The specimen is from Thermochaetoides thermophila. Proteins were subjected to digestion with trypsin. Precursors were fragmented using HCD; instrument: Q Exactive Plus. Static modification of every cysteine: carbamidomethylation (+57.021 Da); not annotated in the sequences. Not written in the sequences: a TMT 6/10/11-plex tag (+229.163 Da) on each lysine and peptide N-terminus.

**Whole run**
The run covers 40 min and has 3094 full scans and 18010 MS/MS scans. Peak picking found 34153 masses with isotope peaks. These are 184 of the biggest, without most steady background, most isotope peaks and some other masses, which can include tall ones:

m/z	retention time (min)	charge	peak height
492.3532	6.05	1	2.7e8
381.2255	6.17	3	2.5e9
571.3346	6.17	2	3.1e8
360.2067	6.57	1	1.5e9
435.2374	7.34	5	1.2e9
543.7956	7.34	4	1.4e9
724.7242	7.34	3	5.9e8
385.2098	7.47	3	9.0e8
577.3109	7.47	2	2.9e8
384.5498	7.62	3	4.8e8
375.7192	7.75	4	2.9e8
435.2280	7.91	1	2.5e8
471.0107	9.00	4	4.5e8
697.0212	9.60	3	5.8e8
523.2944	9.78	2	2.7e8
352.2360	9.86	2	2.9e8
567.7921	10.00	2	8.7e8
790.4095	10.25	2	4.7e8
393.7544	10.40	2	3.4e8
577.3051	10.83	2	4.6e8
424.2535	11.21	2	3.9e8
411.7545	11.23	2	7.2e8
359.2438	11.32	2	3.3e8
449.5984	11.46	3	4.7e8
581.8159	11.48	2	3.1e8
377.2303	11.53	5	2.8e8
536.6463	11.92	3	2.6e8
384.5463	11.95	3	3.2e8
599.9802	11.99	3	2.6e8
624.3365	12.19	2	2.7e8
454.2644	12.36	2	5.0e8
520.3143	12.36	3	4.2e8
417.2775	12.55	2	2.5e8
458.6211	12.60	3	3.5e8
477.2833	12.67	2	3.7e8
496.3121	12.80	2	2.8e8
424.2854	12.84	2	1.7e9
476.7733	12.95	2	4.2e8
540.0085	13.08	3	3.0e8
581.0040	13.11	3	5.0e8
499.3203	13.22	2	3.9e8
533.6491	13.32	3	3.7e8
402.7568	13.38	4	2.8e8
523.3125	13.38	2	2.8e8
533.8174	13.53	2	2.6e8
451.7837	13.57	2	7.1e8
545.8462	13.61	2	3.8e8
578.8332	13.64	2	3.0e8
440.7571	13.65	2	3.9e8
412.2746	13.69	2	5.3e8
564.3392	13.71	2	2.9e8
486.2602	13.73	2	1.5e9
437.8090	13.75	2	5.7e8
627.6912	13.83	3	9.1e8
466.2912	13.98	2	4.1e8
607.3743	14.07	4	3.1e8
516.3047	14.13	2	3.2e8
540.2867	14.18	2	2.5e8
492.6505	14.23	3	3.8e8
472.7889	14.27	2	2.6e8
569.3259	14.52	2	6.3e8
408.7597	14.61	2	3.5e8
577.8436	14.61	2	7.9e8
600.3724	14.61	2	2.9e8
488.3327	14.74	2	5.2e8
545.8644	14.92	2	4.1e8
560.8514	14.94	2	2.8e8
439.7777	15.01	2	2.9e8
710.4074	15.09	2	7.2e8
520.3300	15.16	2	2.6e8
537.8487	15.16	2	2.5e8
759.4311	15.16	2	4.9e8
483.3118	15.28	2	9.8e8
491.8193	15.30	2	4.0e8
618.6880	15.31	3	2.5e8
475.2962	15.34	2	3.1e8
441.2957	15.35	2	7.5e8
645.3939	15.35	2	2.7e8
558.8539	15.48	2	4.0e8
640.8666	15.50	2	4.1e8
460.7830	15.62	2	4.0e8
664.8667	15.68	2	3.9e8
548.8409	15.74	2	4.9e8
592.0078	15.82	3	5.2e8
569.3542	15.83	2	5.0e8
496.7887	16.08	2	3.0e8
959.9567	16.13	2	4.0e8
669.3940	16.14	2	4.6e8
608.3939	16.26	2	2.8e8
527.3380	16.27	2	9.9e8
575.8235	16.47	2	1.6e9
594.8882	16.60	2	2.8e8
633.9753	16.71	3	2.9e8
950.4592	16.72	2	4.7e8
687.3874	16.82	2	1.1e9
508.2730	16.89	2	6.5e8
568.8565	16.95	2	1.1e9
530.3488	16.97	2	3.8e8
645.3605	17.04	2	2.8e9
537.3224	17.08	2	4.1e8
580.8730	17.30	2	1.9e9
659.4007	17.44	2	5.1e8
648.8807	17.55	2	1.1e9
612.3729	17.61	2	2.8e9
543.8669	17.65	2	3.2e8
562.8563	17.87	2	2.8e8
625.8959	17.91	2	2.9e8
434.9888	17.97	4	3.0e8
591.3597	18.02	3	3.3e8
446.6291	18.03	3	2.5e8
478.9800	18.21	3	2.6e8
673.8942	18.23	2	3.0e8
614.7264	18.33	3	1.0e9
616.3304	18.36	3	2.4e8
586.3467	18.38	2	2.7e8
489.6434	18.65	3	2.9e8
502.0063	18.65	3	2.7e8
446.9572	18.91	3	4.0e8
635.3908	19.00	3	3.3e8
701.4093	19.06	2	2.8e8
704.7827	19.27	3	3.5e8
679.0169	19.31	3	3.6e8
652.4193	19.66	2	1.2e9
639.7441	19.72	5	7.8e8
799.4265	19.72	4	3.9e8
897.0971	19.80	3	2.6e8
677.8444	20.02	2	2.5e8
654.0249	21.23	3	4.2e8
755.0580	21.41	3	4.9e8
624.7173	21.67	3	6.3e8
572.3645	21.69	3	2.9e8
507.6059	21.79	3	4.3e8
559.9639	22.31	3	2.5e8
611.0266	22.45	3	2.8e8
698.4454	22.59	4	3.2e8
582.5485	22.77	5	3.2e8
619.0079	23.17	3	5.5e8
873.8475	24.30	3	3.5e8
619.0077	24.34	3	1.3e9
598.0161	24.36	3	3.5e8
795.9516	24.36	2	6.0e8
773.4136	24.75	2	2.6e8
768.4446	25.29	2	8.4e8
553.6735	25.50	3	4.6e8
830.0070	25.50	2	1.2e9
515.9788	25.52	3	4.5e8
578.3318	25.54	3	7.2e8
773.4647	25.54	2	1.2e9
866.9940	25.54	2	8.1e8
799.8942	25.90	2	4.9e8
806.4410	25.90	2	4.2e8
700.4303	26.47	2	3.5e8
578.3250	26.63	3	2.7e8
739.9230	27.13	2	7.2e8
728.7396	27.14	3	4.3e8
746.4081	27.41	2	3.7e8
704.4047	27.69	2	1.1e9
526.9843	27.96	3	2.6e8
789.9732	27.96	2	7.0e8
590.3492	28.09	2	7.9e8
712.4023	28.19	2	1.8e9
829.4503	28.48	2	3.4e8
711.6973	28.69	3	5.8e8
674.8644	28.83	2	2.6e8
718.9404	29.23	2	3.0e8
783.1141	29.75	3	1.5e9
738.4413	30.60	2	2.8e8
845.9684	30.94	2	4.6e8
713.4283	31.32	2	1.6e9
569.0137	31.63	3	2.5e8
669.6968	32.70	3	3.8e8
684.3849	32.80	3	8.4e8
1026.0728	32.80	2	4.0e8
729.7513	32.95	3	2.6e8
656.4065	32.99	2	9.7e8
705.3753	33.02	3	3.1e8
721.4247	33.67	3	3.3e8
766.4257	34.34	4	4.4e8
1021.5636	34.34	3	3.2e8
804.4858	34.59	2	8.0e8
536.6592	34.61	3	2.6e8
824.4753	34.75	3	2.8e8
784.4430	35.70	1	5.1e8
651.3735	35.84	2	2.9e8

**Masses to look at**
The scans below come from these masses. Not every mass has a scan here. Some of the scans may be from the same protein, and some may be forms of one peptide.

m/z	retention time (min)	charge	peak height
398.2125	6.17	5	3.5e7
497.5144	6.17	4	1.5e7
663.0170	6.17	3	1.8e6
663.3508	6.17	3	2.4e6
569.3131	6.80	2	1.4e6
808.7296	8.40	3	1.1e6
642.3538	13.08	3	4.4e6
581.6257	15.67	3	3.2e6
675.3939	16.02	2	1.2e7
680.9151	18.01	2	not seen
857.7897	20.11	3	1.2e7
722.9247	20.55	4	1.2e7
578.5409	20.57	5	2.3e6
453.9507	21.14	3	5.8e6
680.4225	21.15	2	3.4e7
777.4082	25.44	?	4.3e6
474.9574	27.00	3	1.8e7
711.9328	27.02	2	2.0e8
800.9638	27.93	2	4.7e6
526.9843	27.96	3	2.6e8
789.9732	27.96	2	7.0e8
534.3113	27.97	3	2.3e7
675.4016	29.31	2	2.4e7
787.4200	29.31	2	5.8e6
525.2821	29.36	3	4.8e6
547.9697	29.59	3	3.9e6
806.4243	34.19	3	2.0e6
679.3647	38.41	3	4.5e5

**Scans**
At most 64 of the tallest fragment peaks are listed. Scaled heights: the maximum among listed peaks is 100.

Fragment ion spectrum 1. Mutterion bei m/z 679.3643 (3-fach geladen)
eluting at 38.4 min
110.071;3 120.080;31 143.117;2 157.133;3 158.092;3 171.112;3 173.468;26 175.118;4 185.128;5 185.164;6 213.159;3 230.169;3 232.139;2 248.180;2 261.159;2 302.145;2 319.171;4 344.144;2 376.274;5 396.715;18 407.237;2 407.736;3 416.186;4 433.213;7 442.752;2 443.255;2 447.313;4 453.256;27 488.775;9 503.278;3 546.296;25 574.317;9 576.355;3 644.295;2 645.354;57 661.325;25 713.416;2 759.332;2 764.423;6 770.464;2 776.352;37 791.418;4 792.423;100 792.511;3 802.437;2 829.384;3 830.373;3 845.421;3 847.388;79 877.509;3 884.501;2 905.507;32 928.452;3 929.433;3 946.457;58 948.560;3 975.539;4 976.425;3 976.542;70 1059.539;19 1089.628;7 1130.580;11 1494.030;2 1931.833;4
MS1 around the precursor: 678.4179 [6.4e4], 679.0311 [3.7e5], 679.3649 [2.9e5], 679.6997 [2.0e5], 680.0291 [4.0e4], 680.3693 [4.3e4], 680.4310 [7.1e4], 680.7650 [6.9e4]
Sequence: SWAAFLAIVADDLNSGR isolated at M+1 99%
Fragment annotation:
120.08 → F immonium
143.12 → int VA-CO
157.13 → int LA-CO
158.09 → y1-NH3
171.11 → int VA
175.12 → y1
185.13 → int LA
185.16 → int IV-CO
213.16 → int IV
230.17 → tag ion
232.14 → y2
261.16 → int FL
302.15 → y3-NH3
319.17 → y3
344.14 → int DDL
416.19 → y4-NH3
433.21 → y4
503.28 → b2
546.30 → y5
574.32 → b3
644.30 → y6-NH3
645.35 → b4
661.33 → y6
759.33 → y7-NH3
764.42 → a5
776.35 → y7
792.42 → b5
829.38 → y8-H2O
847.39 → y8
877.51 → a6
905.51 → b6
928.45 → y9-H2O
929.43 → y9-NH3
946.46 → y9
976.54 → b7
1059.54 → y10
1089.63 → b8
1130.58 → y11

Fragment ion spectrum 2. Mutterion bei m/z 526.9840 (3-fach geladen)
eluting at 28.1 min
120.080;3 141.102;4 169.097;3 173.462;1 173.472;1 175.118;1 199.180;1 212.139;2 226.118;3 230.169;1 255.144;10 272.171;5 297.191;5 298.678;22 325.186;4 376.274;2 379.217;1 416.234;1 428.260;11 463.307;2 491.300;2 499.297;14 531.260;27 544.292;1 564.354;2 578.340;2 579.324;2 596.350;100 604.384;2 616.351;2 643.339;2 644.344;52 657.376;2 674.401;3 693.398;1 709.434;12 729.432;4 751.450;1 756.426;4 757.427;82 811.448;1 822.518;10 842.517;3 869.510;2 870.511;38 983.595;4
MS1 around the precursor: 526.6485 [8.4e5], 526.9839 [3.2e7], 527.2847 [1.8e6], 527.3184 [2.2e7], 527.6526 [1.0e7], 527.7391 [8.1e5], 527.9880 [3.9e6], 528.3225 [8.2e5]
Sequence: DADIIIIPAGVPR 99%
Fragment annotation:
141.10 → int PA-CO
169.10 → int PA
175.12 → y1
226.12 → int PAG
230.17 → tag ion
255.14 → y2-NH3
272.17 → y2
298.68 → y6^2+
325.19 → int PAGV
416.23 → b2
428.26 → y4
499.30 → y5
531.26 → b3
579.32 → y6-NH3
596.35 → y6
616.35 → a4
644.34 → b4
709.43 → y7
729.43 → a5
757.43 → b5
822.52 → y8
842.52 → a6
870.51 → b6
983.60 → b7

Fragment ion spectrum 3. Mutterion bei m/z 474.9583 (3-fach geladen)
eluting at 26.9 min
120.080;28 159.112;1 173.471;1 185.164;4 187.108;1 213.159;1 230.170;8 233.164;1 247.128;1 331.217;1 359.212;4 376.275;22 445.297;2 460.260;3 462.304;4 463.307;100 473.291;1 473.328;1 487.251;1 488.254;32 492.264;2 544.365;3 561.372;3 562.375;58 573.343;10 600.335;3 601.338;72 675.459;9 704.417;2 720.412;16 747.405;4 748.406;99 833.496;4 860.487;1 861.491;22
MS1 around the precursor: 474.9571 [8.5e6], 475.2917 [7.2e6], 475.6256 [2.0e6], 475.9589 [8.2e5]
Sequence: EELFIVSK 99%
Fragment annotation:
120.08 → F immonium
159.11 → int VS-CO
185.16 → int IV-CO
187.11 → int VS
213.16 → int IV
230.17 → tag ion
331.22 → a1
359.21 → b1
376.28 → y1
445.30 → y2-H2O
460.26 → a2
463.31 → y2
488.25 → b2
544.37 → y3-H2O
562.38 → y3
573.34 → a3
601.34 → b3
675.46 → y4
720.41 → a4
748.41 → b4
833.50 → a5
861.49 → b5

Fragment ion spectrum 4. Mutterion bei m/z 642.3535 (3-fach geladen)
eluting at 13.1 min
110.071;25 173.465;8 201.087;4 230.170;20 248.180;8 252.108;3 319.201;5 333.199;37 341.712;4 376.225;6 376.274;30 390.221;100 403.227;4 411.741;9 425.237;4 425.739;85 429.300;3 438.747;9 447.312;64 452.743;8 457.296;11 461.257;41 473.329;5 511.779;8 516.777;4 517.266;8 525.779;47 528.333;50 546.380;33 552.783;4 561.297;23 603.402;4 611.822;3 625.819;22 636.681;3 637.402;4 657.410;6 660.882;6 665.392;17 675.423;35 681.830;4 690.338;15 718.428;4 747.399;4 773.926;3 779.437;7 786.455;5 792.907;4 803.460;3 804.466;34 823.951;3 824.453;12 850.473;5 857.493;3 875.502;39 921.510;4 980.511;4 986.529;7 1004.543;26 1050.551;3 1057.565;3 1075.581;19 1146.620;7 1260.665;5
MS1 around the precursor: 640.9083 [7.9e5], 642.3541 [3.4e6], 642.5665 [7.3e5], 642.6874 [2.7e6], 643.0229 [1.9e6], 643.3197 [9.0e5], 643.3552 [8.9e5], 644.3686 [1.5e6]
Sequence: GAVAHNAAEAEQ(deam)VAK 99%
Fragment annotation:
110.07 → H immonium
201.09 → int AE
230.17 → tag ion
252.11 → int HN
333.20 → b5^2+
376.27 → y1
390.22 → b6^2+
425.74 → b7^2+
429.30 → a3
447.31 → y2
452.74 → b8-NH3^2+
457.30 → b3
461.26 → b8^2+
516.78 → b9-H2O^2+
517.27 → b9-NH3^2+
525.78 → b9^2+
528.33 → b4
546.38 → y3
552.78 → b10-NH3^2+
561.30 → b10^2+
625.82 → b11^2+
636.68 → p-NH3^3+
657.41 → y4-H2O
665.39 → b5
675.42 → y4
681.83 → b12-NH3^2+
690.34 → b12^2+
779.44 → b6
786.46 → y5-H2O
804.47 → y5
850.47 → b7
857.49 → y6-H2O
875.50 → y6
921.51 → b8
986.53 → y7-H2O
1004.54 → y7
1050.55 → b9
1057.57 → y8-H2O
1075.58 → y8
1146.62 → y9
1260.67 → y10

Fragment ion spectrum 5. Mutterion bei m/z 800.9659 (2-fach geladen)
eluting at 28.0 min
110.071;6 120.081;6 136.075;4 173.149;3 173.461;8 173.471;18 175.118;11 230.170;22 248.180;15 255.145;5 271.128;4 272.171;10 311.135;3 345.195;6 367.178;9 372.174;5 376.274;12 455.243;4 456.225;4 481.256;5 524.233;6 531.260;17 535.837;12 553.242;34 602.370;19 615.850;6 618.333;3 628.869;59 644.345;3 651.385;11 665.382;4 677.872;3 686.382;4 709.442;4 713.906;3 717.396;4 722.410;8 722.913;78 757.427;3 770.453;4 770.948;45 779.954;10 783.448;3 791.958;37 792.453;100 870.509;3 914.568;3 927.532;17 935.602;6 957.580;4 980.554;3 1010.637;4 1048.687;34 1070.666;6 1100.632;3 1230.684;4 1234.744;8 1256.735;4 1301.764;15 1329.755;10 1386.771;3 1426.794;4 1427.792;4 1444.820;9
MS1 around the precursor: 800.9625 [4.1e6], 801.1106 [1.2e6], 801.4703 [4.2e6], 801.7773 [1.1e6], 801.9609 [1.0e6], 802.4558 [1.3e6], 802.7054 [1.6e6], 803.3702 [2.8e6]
Sequence: unidentified

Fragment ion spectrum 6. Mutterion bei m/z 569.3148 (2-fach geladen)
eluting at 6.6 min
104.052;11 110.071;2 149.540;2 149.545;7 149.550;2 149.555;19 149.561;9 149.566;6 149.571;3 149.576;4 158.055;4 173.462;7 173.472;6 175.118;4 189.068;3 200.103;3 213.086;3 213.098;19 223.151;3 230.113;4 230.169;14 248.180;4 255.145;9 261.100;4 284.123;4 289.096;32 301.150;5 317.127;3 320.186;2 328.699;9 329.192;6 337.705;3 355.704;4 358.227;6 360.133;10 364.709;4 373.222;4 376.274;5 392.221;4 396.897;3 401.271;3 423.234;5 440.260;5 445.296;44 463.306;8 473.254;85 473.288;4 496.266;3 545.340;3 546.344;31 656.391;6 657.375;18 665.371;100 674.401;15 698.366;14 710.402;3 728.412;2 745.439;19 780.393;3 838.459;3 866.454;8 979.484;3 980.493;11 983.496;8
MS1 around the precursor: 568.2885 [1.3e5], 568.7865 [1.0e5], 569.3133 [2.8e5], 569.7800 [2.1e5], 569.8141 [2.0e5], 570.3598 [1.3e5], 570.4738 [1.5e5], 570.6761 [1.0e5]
Sequence: QDPQPAPR 70%; or other 30%
Fragment annotation:
175.12 → y1
230.17 → tag ion
255.15 → y2-NH3
358.23 → b1
423.23 → y4-NH3
440.26 → y4
473.25 → b2
665.37 → y6
698.37 → b4
780.39 → y7
838.46 → a6
866.45 → b6

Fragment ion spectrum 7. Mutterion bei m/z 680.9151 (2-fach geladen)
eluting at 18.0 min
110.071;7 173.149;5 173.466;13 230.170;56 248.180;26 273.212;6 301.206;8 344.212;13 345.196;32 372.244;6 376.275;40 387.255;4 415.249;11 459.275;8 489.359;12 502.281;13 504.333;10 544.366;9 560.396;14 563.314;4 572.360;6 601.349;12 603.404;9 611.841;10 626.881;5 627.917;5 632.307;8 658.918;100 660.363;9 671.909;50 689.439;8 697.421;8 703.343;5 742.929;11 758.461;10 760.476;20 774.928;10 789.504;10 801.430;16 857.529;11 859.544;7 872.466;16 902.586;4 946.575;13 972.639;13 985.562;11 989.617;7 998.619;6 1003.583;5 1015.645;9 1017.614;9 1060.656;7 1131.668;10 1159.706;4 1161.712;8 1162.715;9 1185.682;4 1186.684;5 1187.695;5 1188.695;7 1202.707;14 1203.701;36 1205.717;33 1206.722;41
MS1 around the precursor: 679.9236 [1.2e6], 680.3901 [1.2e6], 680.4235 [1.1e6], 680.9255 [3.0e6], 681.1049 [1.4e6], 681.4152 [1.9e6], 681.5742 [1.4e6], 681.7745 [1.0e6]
Sequence: NASVAEALK 99%
Fragment annotation:
230.17 → tag ion
344.21 → b1
376.28 → y1
387.26 → a2
415.25 → b2
489.36 → y2
502.28 → b3
560.40 → y3
601.35 → b4
671.91 → p-H2O^2+
689.44 → y4
760.48 → y5
801.43 → b6
859.54 → y6
872.47 → b7
946.58 → y7
1017.61 → y8

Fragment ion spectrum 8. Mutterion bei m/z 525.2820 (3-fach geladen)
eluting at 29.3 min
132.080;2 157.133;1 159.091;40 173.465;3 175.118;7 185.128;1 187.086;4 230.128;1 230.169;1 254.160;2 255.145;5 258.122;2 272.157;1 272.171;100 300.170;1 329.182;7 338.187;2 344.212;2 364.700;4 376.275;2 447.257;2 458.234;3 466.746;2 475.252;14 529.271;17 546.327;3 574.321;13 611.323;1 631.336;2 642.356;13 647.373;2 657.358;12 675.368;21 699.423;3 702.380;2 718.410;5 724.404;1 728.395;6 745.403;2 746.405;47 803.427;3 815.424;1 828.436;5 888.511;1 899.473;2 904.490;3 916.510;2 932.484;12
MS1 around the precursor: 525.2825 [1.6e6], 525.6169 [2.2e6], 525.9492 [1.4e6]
Sequence: GGMVTAWLAADPR 99%
Fragment annotation:
157.13 → int LA-CO
159.09 → W immonium
175.12 → y1
185.13 → int LA
230.13 → int AW-CO
230.17 → tag ion
254.16 → y2-H2O
255.15 → y2-NH3
258.12 → int AW
272.16 → int VTA
272.17 → y2
300.17 → int WL
344.21 → b2
447.26 → a3
458.23 → y4
475.25 → b3
529.27 → y5
546.33 → a4
574.32 → b4
642.36 → y6
647.37 → a5
657.36 → b5-H2O
675.37 → b5
718.41 → a6
728.40 → b6-H2O
746.41 → b6
828.44 → y7
899.47 → y8
904.49 → a7
932.48 → b7

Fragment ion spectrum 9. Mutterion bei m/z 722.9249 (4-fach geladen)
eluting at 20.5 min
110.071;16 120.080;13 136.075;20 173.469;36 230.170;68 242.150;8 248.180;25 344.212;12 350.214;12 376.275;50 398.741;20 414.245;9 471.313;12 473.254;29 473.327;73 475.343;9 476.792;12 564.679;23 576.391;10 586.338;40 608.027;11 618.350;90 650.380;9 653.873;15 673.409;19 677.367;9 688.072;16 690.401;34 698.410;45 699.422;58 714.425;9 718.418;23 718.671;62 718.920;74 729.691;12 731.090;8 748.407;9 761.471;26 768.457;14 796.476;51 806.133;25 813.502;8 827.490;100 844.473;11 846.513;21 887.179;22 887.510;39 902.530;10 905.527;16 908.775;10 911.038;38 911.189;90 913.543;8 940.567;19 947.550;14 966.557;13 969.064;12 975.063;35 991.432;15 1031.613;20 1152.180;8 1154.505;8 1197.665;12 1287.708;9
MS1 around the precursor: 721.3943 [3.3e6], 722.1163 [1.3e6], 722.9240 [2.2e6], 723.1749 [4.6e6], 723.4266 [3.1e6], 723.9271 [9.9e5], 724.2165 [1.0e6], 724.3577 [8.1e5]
Sequence: NEILQLQEVKPGERPPEPK 99%
Fragment annotation:
230.17 → tag ion
242.15 → int LQ
344.21 → b1
350.21 → y4^2+
376.28 → y1
398.74 → y5^2+
473.25 → b2
473.33 → y2
476.79 → y6^2+
564.68 → y11^3+
586.34 → b3
618.35 → y9^2+
650.38 → y13^3+
688.07 → y14^3+
698.41 → b14^3+
699.42 → b4
718.42 → p-H2O^4+
718.67 → p-NH3^4+
718.92 → p-NH3^4+ isotope
768.46 → y16^3+
796.48 → y5
806.13 → b17^3+
827.49 → b5
846.51 → y11^2+
902.53 → y12-NH3^2+
911.04 → y12^2+
940.57 → b6
966.56 → y13-NH3^2+
969.06 → b13^2+
975.06 → y13^2+
1031.61 → y14^2+
1152.18 → y16^2+
1197.67 → b8

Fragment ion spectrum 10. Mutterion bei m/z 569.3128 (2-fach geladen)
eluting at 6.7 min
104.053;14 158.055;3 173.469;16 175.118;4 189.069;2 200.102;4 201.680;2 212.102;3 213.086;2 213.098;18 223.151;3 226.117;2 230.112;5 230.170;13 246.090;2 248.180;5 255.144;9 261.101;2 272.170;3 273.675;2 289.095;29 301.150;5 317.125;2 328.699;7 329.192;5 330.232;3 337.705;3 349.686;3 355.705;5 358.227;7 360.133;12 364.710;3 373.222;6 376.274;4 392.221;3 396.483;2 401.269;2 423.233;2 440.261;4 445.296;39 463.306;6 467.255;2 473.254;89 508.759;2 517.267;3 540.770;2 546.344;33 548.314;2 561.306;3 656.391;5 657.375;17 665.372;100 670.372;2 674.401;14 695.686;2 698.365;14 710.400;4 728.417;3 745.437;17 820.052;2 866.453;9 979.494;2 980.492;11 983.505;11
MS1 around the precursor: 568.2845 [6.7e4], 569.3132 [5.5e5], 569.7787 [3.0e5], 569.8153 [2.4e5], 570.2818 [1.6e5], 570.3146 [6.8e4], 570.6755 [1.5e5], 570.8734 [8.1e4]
Sequence: QDPQPAPR 60%; or other 40%
Fragment annotation:
175.12 → y1
230.17 → tag ion
255.14 → y2-NH3
272.17 → y2
330.23 → a1
358.23 → b1
423.23 → y4-NH3
440.26 → y4
473.25 → b2
665.37 → y6
670.37 → a4
698.37 → b4
866.45 → b6

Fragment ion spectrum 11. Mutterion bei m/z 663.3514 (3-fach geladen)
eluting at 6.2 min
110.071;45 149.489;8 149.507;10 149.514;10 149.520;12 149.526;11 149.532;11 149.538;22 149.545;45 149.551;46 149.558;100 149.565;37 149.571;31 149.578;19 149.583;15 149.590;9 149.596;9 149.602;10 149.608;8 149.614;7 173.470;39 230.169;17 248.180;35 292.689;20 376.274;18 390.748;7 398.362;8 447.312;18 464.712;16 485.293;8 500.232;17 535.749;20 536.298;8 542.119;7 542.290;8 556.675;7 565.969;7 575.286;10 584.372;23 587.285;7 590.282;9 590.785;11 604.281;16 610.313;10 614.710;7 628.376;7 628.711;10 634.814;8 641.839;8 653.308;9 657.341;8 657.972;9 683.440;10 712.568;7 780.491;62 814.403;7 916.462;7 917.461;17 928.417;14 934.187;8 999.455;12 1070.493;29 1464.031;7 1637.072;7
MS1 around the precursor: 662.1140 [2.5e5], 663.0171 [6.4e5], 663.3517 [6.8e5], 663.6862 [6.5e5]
Sequence: ETDTHDAAHPVHAK isolated at M+1 99%
Fragment annotation:
110.07 → H immonium
230.17 → tag ion
292.69 → y3^2+
376.27 → y1
390.75 → y5^2+
447.31 → y2
464.71 → b6^2+
500.23 → b7^2+
535.75 → b8^2+
575.29 → b3
584.37 → y3
604.28 → b9^2+
657.34 → p-NH3^3+
683.44 → y4
780.49 → y5
928.42 → b6
999.46 → b7
1070.49 → b8

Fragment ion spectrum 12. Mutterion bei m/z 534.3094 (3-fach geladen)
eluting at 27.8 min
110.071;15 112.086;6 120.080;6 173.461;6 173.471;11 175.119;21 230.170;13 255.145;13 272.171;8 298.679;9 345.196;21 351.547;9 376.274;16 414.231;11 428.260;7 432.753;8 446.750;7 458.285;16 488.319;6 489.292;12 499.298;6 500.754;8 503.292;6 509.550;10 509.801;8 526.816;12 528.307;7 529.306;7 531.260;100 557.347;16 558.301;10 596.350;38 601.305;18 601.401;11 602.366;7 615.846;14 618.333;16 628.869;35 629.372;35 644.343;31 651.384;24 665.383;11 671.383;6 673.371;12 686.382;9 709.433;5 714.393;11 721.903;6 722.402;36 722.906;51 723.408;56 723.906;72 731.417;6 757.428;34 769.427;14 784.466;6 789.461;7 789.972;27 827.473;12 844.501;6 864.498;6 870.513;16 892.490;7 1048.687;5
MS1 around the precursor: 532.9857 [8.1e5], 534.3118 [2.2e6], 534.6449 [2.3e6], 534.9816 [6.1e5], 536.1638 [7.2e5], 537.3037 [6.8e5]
Sequence: not identified

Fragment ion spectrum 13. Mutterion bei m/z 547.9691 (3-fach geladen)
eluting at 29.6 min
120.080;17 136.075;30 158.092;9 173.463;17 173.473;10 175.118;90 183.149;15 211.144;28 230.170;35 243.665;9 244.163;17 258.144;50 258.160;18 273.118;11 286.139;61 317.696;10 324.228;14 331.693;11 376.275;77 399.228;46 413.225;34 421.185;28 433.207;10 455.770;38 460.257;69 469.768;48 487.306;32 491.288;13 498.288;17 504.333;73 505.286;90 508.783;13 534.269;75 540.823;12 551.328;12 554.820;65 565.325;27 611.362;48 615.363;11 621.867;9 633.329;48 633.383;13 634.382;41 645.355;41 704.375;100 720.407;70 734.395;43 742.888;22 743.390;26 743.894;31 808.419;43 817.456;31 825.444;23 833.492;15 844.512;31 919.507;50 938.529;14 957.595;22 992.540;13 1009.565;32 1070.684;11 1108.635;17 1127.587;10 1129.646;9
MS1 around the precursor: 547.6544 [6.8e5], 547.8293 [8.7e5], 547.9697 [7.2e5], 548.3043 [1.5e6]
Sequence: REFYLAVLMDR 99%
Fragment annotation:
120.08 → F immonium
136.08 → Y immonium
158.09 → y1-NH3
175.12 → y1
230.17 → tag ion
258.16 → b2^2+
273.12 → y2-NH3
331.69 → b3^2+
413.23 → b4^2+
421.19 → y3
469.77 → b5^2+
498.29 → b2-NH3
505.29 → b6^2+
534.27 → y4
554.82 → b7^2+
611.36 → b8^2+
634.38 → a3
645.36 → b3-NH3
704.38 → y6
734.40 → b10^2+
808.42 → b4-NH3
817.46 → y7
825.44 → b4
938.53 → b5
992.54 → b6-NH3
1009.57 → b6
1108.64 → b7
1127.59 → y9

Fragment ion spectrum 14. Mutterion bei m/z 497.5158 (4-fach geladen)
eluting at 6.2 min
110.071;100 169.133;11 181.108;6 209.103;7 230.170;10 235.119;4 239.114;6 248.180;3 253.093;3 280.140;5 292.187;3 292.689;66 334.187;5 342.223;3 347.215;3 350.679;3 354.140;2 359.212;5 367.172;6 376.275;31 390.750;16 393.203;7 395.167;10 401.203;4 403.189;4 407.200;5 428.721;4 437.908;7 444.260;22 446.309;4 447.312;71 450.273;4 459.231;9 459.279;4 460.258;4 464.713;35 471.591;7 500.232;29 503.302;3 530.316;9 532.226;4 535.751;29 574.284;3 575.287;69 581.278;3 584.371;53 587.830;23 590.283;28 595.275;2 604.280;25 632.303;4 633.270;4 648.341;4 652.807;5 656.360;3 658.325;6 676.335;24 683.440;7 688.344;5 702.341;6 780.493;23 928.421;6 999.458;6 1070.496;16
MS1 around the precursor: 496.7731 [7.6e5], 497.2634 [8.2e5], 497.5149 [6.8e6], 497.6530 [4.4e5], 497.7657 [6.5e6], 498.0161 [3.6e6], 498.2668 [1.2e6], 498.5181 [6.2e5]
Sequence: ETDTHDAAHPVHAK 99%
Fragment annotation:
110.07 → H immonium
181.11 → int AH-CO
209.10 → int AH
230.17 → tag ion
235.12 → int HP
239.11 → int TH
253.09 → int HD
280.14 → int AAH
292.69 → y3^2+
334.19 → int HPV
342.22 → y4^2+
354.14 → int DTH
359.21 → b1
376.28 → y1
390.75 → y5^2+
395.17 → int HDAA
403.19 → b9^3+
407.20 → b5^2+
437.91 → y10^3+
447.31 → y2
459.28 → y6^2+
460.26 → b2
464.71 → b6^2+
471.59 → y11^3+
500.23 → b7^2+
530.32 → y8^2+
535.75 → b8^2+
575.29 → b3
584.37 → y3
587.83 → y9^2+
595.28 → b9-H2O^2+
604.28 → b9^2+
648.34 → a4
652.81 → b10^2+
656.36 → y10^2+
658.33 → b4-H2O
676.34 → b4
683.44 → y4
702.34 → b11^2+
780.49 → y5
928.42 → b6
999.46 → b7
1070.50 → b8

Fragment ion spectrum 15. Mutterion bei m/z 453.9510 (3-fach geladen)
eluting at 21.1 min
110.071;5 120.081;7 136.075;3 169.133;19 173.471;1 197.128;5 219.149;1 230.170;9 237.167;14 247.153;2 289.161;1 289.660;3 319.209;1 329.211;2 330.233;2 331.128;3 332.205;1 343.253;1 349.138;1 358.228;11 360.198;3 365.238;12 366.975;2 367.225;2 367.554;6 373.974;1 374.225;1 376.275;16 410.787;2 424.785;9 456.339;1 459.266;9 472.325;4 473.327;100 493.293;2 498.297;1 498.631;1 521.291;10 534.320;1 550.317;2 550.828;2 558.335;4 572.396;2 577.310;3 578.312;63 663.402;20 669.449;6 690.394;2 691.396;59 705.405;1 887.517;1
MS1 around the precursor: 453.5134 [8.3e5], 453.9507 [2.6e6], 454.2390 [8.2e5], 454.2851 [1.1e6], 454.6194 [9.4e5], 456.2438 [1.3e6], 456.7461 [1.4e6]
Sequence: QYGIPVPK 99%
Fragment annotation:
136.08 → Y immonium
169.13 → int PV-CO
197.13 → int PV
230.17 → tag ion
237.17 → y2^2+
330.23 → a1
358.23 → b1
376.28 → y1
473.33 → y2
493.29 → a2
521.29 → b2
550.32 → a3
572.40 → y3
578.31 → b3
663.40 → a4
669.45 → y4
691.40 → b4
887.52 → b6

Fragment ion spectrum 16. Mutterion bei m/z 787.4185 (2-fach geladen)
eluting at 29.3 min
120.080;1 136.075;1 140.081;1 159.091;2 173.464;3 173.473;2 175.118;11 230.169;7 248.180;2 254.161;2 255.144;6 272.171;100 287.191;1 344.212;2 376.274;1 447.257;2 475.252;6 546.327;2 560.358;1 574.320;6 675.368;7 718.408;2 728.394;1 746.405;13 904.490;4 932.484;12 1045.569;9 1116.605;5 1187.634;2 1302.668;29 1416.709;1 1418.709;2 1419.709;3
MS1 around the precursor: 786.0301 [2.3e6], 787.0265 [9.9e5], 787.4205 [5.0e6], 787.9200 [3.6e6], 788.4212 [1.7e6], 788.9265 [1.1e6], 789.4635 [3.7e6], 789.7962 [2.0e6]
The same neutral mass as scan 8, at another charge and at about the same time. Shared peaks include scan 8's b2, b3, b4, b5, b6, b7, y1 and y2.
Sequence: GGMVTAWLAADPR 99%
Fragment annotation:
159.09 → W immonium
175.12 → y1
230.17 → tag ion
254.16 → y2-H2O
255.14 → y2-NH3
272.17 → y2
287.19 → b1
344.21 → b2
447.26 → a3
475.25 → b3
546.33 → a4
574.32 → b4
675.37 → b5
718.41 → a6
728.39 → b6-H2O
746.41 → b6
904.49 → a7
932.48 → b7
1045.57 → b8
1116.61 → b9
1187.63 → b10
1302.67 → b11

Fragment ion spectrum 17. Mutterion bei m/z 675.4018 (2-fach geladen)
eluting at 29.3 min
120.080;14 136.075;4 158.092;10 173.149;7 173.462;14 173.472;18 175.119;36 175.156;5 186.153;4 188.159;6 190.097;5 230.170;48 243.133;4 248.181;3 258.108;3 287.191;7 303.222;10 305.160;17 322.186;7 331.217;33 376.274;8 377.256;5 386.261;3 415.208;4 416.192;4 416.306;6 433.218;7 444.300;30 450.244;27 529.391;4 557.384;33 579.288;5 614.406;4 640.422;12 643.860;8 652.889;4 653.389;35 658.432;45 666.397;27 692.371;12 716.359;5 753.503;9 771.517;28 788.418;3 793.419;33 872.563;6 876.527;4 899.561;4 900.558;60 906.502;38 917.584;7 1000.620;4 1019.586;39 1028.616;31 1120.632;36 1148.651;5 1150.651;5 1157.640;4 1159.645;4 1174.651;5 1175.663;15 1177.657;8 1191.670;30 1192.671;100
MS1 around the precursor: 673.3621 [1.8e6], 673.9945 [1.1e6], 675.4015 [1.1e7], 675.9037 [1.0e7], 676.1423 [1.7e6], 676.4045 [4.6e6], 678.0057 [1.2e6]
Sequence: TLLTLEQFR 99%
Fragment annotation:
120.08 → F immonium
158.09 → y1-NH3
175.12 → y1
230.17 → tag ion
243.13 → int LE
258.11 → int EQ
303.22 → a1
305.16 → y2-NH3
322.19 → y2
331.22 → b1
416.31 → a2
433.22 → y3-NH3
444.30 → b2
450.24 → y3
529.39 → a3
557.38 → b3
579.29 → y4
640.42 → b4-H2O
658.43 → b4
666.40 → p-H2O^2+
692.37 → y5
753.50 → b5-H2O
771.52 → b5
793.42 → y6
872.56 → a6
900.56 → b6
906.50 → y7
1000.62 → a7
1019.59 → y8
1028.62 → b7

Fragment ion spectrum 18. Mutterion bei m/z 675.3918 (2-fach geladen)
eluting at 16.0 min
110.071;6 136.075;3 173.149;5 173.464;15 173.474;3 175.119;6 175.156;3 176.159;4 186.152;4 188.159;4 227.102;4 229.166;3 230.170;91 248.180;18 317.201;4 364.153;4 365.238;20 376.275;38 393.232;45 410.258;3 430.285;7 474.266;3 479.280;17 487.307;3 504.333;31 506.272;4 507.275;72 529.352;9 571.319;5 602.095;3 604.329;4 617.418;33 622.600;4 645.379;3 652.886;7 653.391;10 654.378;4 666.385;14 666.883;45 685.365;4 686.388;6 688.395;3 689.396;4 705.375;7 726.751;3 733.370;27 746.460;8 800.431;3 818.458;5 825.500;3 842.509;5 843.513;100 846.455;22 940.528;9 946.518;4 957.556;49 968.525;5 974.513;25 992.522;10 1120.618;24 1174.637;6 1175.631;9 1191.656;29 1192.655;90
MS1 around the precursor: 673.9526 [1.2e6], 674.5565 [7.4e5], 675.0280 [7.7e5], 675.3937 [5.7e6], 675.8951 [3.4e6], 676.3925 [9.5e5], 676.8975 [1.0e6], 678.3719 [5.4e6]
Sequence: YNPELQK 99%
Fragment annotation:
136.08 → Y immonium
227.10 → int PE
230.17 → tag ion
365.24 → a1
376.28 → y1
393.23 → b1
479.28 → y6^2+
487.31 → y2-NH3
504.33 → y2
507.28 → b2
604.33 → b3
617.42 → y3
666.39 → p-H2O^2+
666.88 → p-NH3^2+
705.38 → a4
733.37 → b4
746.46 → y4
818.46 → a5
825.50 → y5-H2O
843.51 → y5
846.46 → b5
940.53 → y6-NH3
946.52 → a6
957.56 → y6
974.51 → b6

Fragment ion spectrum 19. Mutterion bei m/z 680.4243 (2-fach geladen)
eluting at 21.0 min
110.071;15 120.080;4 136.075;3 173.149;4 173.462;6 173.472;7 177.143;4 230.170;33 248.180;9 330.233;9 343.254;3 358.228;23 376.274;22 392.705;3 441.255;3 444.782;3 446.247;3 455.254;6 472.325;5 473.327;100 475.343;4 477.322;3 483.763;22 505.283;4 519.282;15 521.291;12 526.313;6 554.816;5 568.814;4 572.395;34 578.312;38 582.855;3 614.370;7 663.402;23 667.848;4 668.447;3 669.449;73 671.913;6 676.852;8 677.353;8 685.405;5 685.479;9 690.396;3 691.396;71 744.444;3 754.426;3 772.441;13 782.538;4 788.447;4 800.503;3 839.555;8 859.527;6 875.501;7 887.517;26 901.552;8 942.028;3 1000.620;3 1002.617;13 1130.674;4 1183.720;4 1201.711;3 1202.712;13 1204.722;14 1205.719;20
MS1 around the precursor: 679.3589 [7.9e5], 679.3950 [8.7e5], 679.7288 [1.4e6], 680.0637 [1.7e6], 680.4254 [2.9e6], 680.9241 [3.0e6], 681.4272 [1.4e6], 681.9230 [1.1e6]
The same neutral mass as scan 15, at another charge and at about the same time. Shared peaks include that scan's b2, b3, b4, b6, y1, y2, y3 and y4.
Sequence: QYGIPVPK 99%
Fragment annotation:
136.08 → Y immonium
230.17 → tag ion
330.23 → a1
358.23 → b1
376.27 → y1
473.33 → y2
521.29 → b2
572.40 → y3
578.31 → b3
663.40 → a4
669.45 → y4
671.91 → p-NH3^2+
691.40 → b4
782.54 → y5
788.45 → b5
839.56 → y6
859.53 → a6
887.52 → b6
1002.62 → y7

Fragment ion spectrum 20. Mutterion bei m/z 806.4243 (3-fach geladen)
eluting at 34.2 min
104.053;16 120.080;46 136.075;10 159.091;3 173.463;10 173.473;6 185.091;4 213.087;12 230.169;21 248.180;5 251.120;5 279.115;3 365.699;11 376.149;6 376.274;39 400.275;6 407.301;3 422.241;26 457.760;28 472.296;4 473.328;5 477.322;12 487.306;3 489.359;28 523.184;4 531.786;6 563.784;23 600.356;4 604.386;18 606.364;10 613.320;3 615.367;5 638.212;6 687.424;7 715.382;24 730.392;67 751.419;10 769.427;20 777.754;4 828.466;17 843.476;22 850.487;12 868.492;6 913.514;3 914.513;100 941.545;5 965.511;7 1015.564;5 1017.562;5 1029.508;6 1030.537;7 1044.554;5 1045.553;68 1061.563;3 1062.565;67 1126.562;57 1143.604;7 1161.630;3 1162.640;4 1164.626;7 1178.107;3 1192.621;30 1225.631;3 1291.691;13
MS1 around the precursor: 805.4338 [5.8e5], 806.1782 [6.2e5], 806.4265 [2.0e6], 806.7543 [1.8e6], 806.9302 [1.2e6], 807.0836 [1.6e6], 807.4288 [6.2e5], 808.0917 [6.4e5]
Sequence: GISQDLAMFVPDYM(ox)DIK 90%
Fragment annotation:
104.05 → M immonium
120.08 → F immonium
136.08 → Y immonium
185.09 → int PD-CO
213.09 → int PD
230.17 → tag ion
251.12 → int MF-CO
279.12 → int MF
376.15 → int PDY
376.27 → y1
400.28 → b2
487.31 → b3
489.36 → y2
523.18 → int PDYM(ox)
531.79 → y7-CH4SO^2+
563.78 → y7^2+
604.39 → y3
613.32 → y8^2+
615.37 → b4
638.21 → int PDYM(ox)D
687.42 → y4-CH4SO
730.39 → b5
751.42 → y4
843.48 → b6
850.49 → y5-CH4SO
914.51 → b7
965.51 → y6-CH4SO
1017.56 → a8
1029.51 → y6
1045.55 → b8
1062.57 → y7-CH4SO
1126.56 → y7
1161.63 → y8-CH4SO
1162.64 → y8-CH4SO isotope
1164.63 → a9
1192.62 → b9
1225.63 → y8
1291.69 → b10

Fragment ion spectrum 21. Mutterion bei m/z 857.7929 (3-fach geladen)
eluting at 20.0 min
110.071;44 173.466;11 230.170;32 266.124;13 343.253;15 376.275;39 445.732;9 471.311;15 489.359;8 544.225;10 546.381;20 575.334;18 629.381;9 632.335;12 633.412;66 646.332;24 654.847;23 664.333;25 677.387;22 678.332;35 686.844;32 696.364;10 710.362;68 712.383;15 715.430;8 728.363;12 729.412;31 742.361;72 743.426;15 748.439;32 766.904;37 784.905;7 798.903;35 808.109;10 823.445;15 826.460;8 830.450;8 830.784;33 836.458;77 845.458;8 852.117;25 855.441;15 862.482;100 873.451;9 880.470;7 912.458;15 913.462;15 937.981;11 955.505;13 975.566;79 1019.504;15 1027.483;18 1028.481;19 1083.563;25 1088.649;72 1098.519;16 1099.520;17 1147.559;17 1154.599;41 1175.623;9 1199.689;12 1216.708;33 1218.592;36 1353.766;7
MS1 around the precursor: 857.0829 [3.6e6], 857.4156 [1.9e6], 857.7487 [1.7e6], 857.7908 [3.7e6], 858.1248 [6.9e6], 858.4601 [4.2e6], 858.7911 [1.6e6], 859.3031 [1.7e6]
Sequence: LQGTNM(ox)EQAHQLINDSGLK 99%
Fragment annotation:
110.07 → H immonium
230.17 → tag ion
266.12 → int HQ
343.25 → b1
376.28 → y1
471.31 → b2
489.36 → y2
546.38 → y3
629.38 → b4
633.41 → y4
677.39 → y10^2+
678.33 → b10^2+
715.43 → a5
742.36 → b11^2+
743.43 → b5
748.44 → y5
798.90 → b12^2+
826.46 → b6-CH4SO
836.46 → p-CH4SO^3+
845.46 → y6-NH3
852.12 → p-NH3^3+
855.44 → b13^2+
862.48 → y6
912.46 → b14^2+
955.51 → b7-CH4SO
975.57 → y7
1019.50 → b7
1083.56 → b8-CH4SO
1088.65 → y8
1147.56 → b8
1154.60 → b9-CH4SO
1199.69 → y9-NH3
1216.71 → y9
1218.59 → b9
1353.77 → y10

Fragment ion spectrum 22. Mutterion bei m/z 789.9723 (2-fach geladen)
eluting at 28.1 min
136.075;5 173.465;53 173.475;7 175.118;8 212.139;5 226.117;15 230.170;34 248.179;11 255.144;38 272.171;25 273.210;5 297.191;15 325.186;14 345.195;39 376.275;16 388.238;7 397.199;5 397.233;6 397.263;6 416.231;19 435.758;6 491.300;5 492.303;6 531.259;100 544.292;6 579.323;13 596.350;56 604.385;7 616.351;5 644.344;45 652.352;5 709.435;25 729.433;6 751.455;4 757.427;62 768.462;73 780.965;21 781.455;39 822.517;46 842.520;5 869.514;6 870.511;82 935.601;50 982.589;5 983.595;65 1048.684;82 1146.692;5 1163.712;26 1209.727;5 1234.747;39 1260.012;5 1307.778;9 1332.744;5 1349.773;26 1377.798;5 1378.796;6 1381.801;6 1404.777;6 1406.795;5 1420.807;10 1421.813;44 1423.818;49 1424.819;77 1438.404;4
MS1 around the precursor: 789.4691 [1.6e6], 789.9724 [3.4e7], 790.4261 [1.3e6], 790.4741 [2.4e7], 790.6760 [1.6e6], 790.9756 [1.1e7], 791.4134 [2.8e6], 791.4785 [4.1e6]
The same neutral mass as scan 2, in a different charge state and at about the same time. Recurring here: that scan's b5, b6, b7, y1, y2, y6, y7 and y8.
Sequence: DADIIIIPAGVPR 99%
Fragment annotation:
175.12 → y1
226.12 → int PAG
230.17 → tag ion
255.14 → y2-NH3
272.17 → y2
325.19 → int PAGV
345.20 → b1
388.24 → a2
416.23 → b2
531.26 → b3
579.32 → y6-NH3
596.35 → y6
616.35 → a4
644.34 → b4
709.44 → y7
729.43 → a5
757.43 → b5
780.97 → p-H2O^2+
781.46 → p-NH3^2+
822.52 → y8
842.52 → a6
870.51 → b6
935.60 → y9
983.60 → b7
1048.68 → y10
1146.69 → y11-NH3
1163.71 → y11
1234.75 → y12
1307.78 → b11

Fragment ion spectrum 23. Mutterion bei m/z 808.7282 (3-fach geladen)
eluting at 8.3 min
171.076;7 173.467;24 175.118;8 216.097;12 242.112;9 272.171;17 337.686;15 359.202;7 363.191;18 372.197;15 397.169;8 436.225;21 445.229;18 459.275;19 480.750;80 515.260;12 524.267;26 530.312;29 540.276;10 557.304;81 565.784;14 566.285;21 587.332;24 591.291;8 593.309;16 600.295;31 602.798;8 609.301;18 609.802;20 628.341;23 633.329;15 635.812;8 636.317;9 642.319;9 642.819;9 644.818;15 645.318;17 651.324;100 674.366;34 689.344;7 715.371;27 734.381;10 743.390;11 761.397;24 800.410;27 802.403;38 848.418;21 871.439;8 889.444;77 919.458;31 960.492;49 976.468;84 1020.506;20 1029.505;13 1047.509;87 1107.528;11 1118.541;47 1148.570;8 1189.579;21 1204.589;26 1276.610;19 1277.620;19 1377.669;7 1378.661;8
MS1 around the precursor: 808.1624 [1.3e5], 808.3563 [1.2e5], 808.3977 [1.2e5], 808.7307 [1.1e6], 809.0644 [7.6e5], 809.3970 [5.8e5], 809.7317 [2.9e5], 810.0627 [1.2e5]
Sequence: SAAAGSSQASTSAAASSSSAPTSPR 99%
Fragment annotation:
175.12 → y1
216.10 → int SQ
272.17 → y2
359.20 → y3
459.28 → b3
530.31 → b4
540.28 → y5-NH3
557.30 → y5
587.33 → b5
628.34 → y6
674.37 → b6
715.37 → y7
743.39 → b7-H2O
761.40 → b7
802.40 → y8
871.44 → b8-H2O
960.49 → b9
976.47 → y10
1029.51 → b10-H2O
1118.54 → y12
1148.57 → b11
1189.58 → y13
1276.61 → y14
1277.62 → y14 isotope
1377.67 → b14
1378.66 → b14 isotope

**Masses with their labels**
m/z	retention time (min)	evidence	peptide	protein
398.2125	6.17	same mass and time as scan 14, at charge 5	ETDTHDAAHPVHAK	DUF833 domain-containing protein (G0S968)
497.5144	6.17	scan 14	ETDTHDAAHPVHAK	DUF833 domain-containing protein (G0S968)
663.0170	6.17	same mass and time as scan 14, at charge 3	ETDTHDAAHPVHAK	DUF833 domain-containing protein (G0S968)
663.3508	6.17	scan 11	ETDTHDAAHPVHAK isolated at M+1	DUF833 domain-containing protein (G0S968)
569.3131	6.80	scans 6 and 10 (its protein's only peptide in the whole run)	QDPQPAPR (uncertain)	Nudix hydrolase domain-containing protein (G0SFJ3), if the peptide is right (rests on one peptide)
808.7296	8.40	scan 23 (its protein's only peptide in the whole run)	SAAAGSSQASTSAAASSSSAPTSPR	Putative 1,3-beta-glucan protein (G0SE02) (rests on one peptide)
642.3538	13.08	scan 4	GAVAHNAAEAEQ(deam)VAK	Succinate--CoA ligase [ADP-forming] subunit beta, mitochondrial (G0RY46)
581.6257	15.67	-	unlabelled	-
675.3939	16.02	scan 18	YNPELQK	Cytochrome b mRNA-processing protein 4 (G0S1Q1)
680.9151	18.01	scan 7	NASVAEALK	Cytochrome b mRNA-processing protein 4 (G0S1Q1)
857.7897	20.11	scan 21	LQGTNM(ox)EQAHQLINDSGLK	Succinate--CoA ligase [ADP-forming] subunit beta, mitochondrial (G0RY46)
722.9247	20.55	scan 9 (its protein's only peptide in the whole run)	NEILQLQEVKPGERPPEPK	Uncharacterized protein (G0S0J0) (rests on one peptide)
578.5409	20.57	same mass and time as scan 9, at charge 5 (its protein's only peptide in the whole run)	NEILQLQEVKPGERPPEPK	Uncharacterized protein (G0S0J0) (rests on one peptide)
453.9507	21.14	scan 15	QYGIPVPK	Succinate--CoA ligase [ADP-forming] subunit beta, mitochondrial (G0RY46)
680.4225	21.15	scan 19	QYGIPVPK	Succinate--CoA ligase [ADP-forming] subunit beta, mitochondrial (G0RY46)
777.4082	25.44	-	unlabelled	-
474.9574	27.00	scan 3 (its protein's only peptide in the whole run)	EELFIVSK	NAD(P)H-dependent D-xylose reductase-like protein (G0SCE7) (rests on one peptide)
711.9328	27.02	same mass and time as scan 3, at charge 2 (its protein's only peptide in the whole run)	EELFIVSK	NAD(P)H-dependent D-xylose reductase-like protein (G0SCE7) (rests on one peptide)
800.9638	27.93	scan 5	unlabelled	-
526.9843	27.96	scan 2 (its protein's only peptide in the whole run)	DADIIIIPAGVPR	Malate dehydrogenase (G0SHJ7) (rests on one peptide)
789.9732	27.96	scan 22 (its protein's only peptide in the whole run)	DADIIIIPAGVPR	Malate dehydrogenase (G0SHJ7) (rests on one peptide)
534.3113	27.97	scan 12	unlabelled	-
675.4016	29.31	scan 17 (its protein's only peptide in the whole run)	TLLTLEQFR	Uncharacterized protein (G0S0S5) (rests on one peptide)
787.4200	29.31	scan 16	GGMVTAWLAADPR	DUF833 domain-containing protein (G0S968)
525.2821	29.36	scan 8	GGMVTAWLAADPR	DUF833 domain-containing protein (G0S968)
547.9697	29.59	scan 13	REFYLAVLMDR	Succinate--CoA ligase [ADP-forming] subunit beta, mitochondrial (G0RY46)
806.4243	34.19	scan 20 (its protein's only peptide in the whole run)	GISQDLAMFVPDYM(ox)DIK	Uncharacterized protein (G0S2I4) (rests on one peptide)
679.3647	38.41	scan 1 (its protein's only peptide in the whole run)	SWAAFLAIVADDLNSGR isolated at M+1	Putative 1,3-beta-glucan protein (G0SE02) (rests on one peptide)

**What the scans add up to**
- Scans 1 and 23: 2 peptides of Putative 1,3-beta-glucan protein (CTHT_0061940, G0SE02, Chaetomium thermophilum). These scans cover residues 228-252 and 324-340 of its 529 residues.
- Scans 4, 13, 15, 19 and 21: 4 peptides of Succinate--CoA ligase [ADP-forming] subunit beta, mitochondrial (CTHT_0005390, G0RY46, Chaetomium thermophilum). These scans cover residues 493-515, 592-602 and 835-853 of its 890 residues.
- Scans 7 and 18: 2 peptides of Cytochrome b mRNA-processing protein 4 (CTHT_0014400, G0S1Q1, Chaetomium thermophilum). These scans cover residues 43-49 and 88-96 of its 126 residues.
- Scans 8, 11, 14 and 16: 2 peptides of DUF833 domain-containing protein (CTHT_0044750, G0S968, Chaetomium thermophilum). These scans cover residues 93-106 and 110-122 of its 369 residues.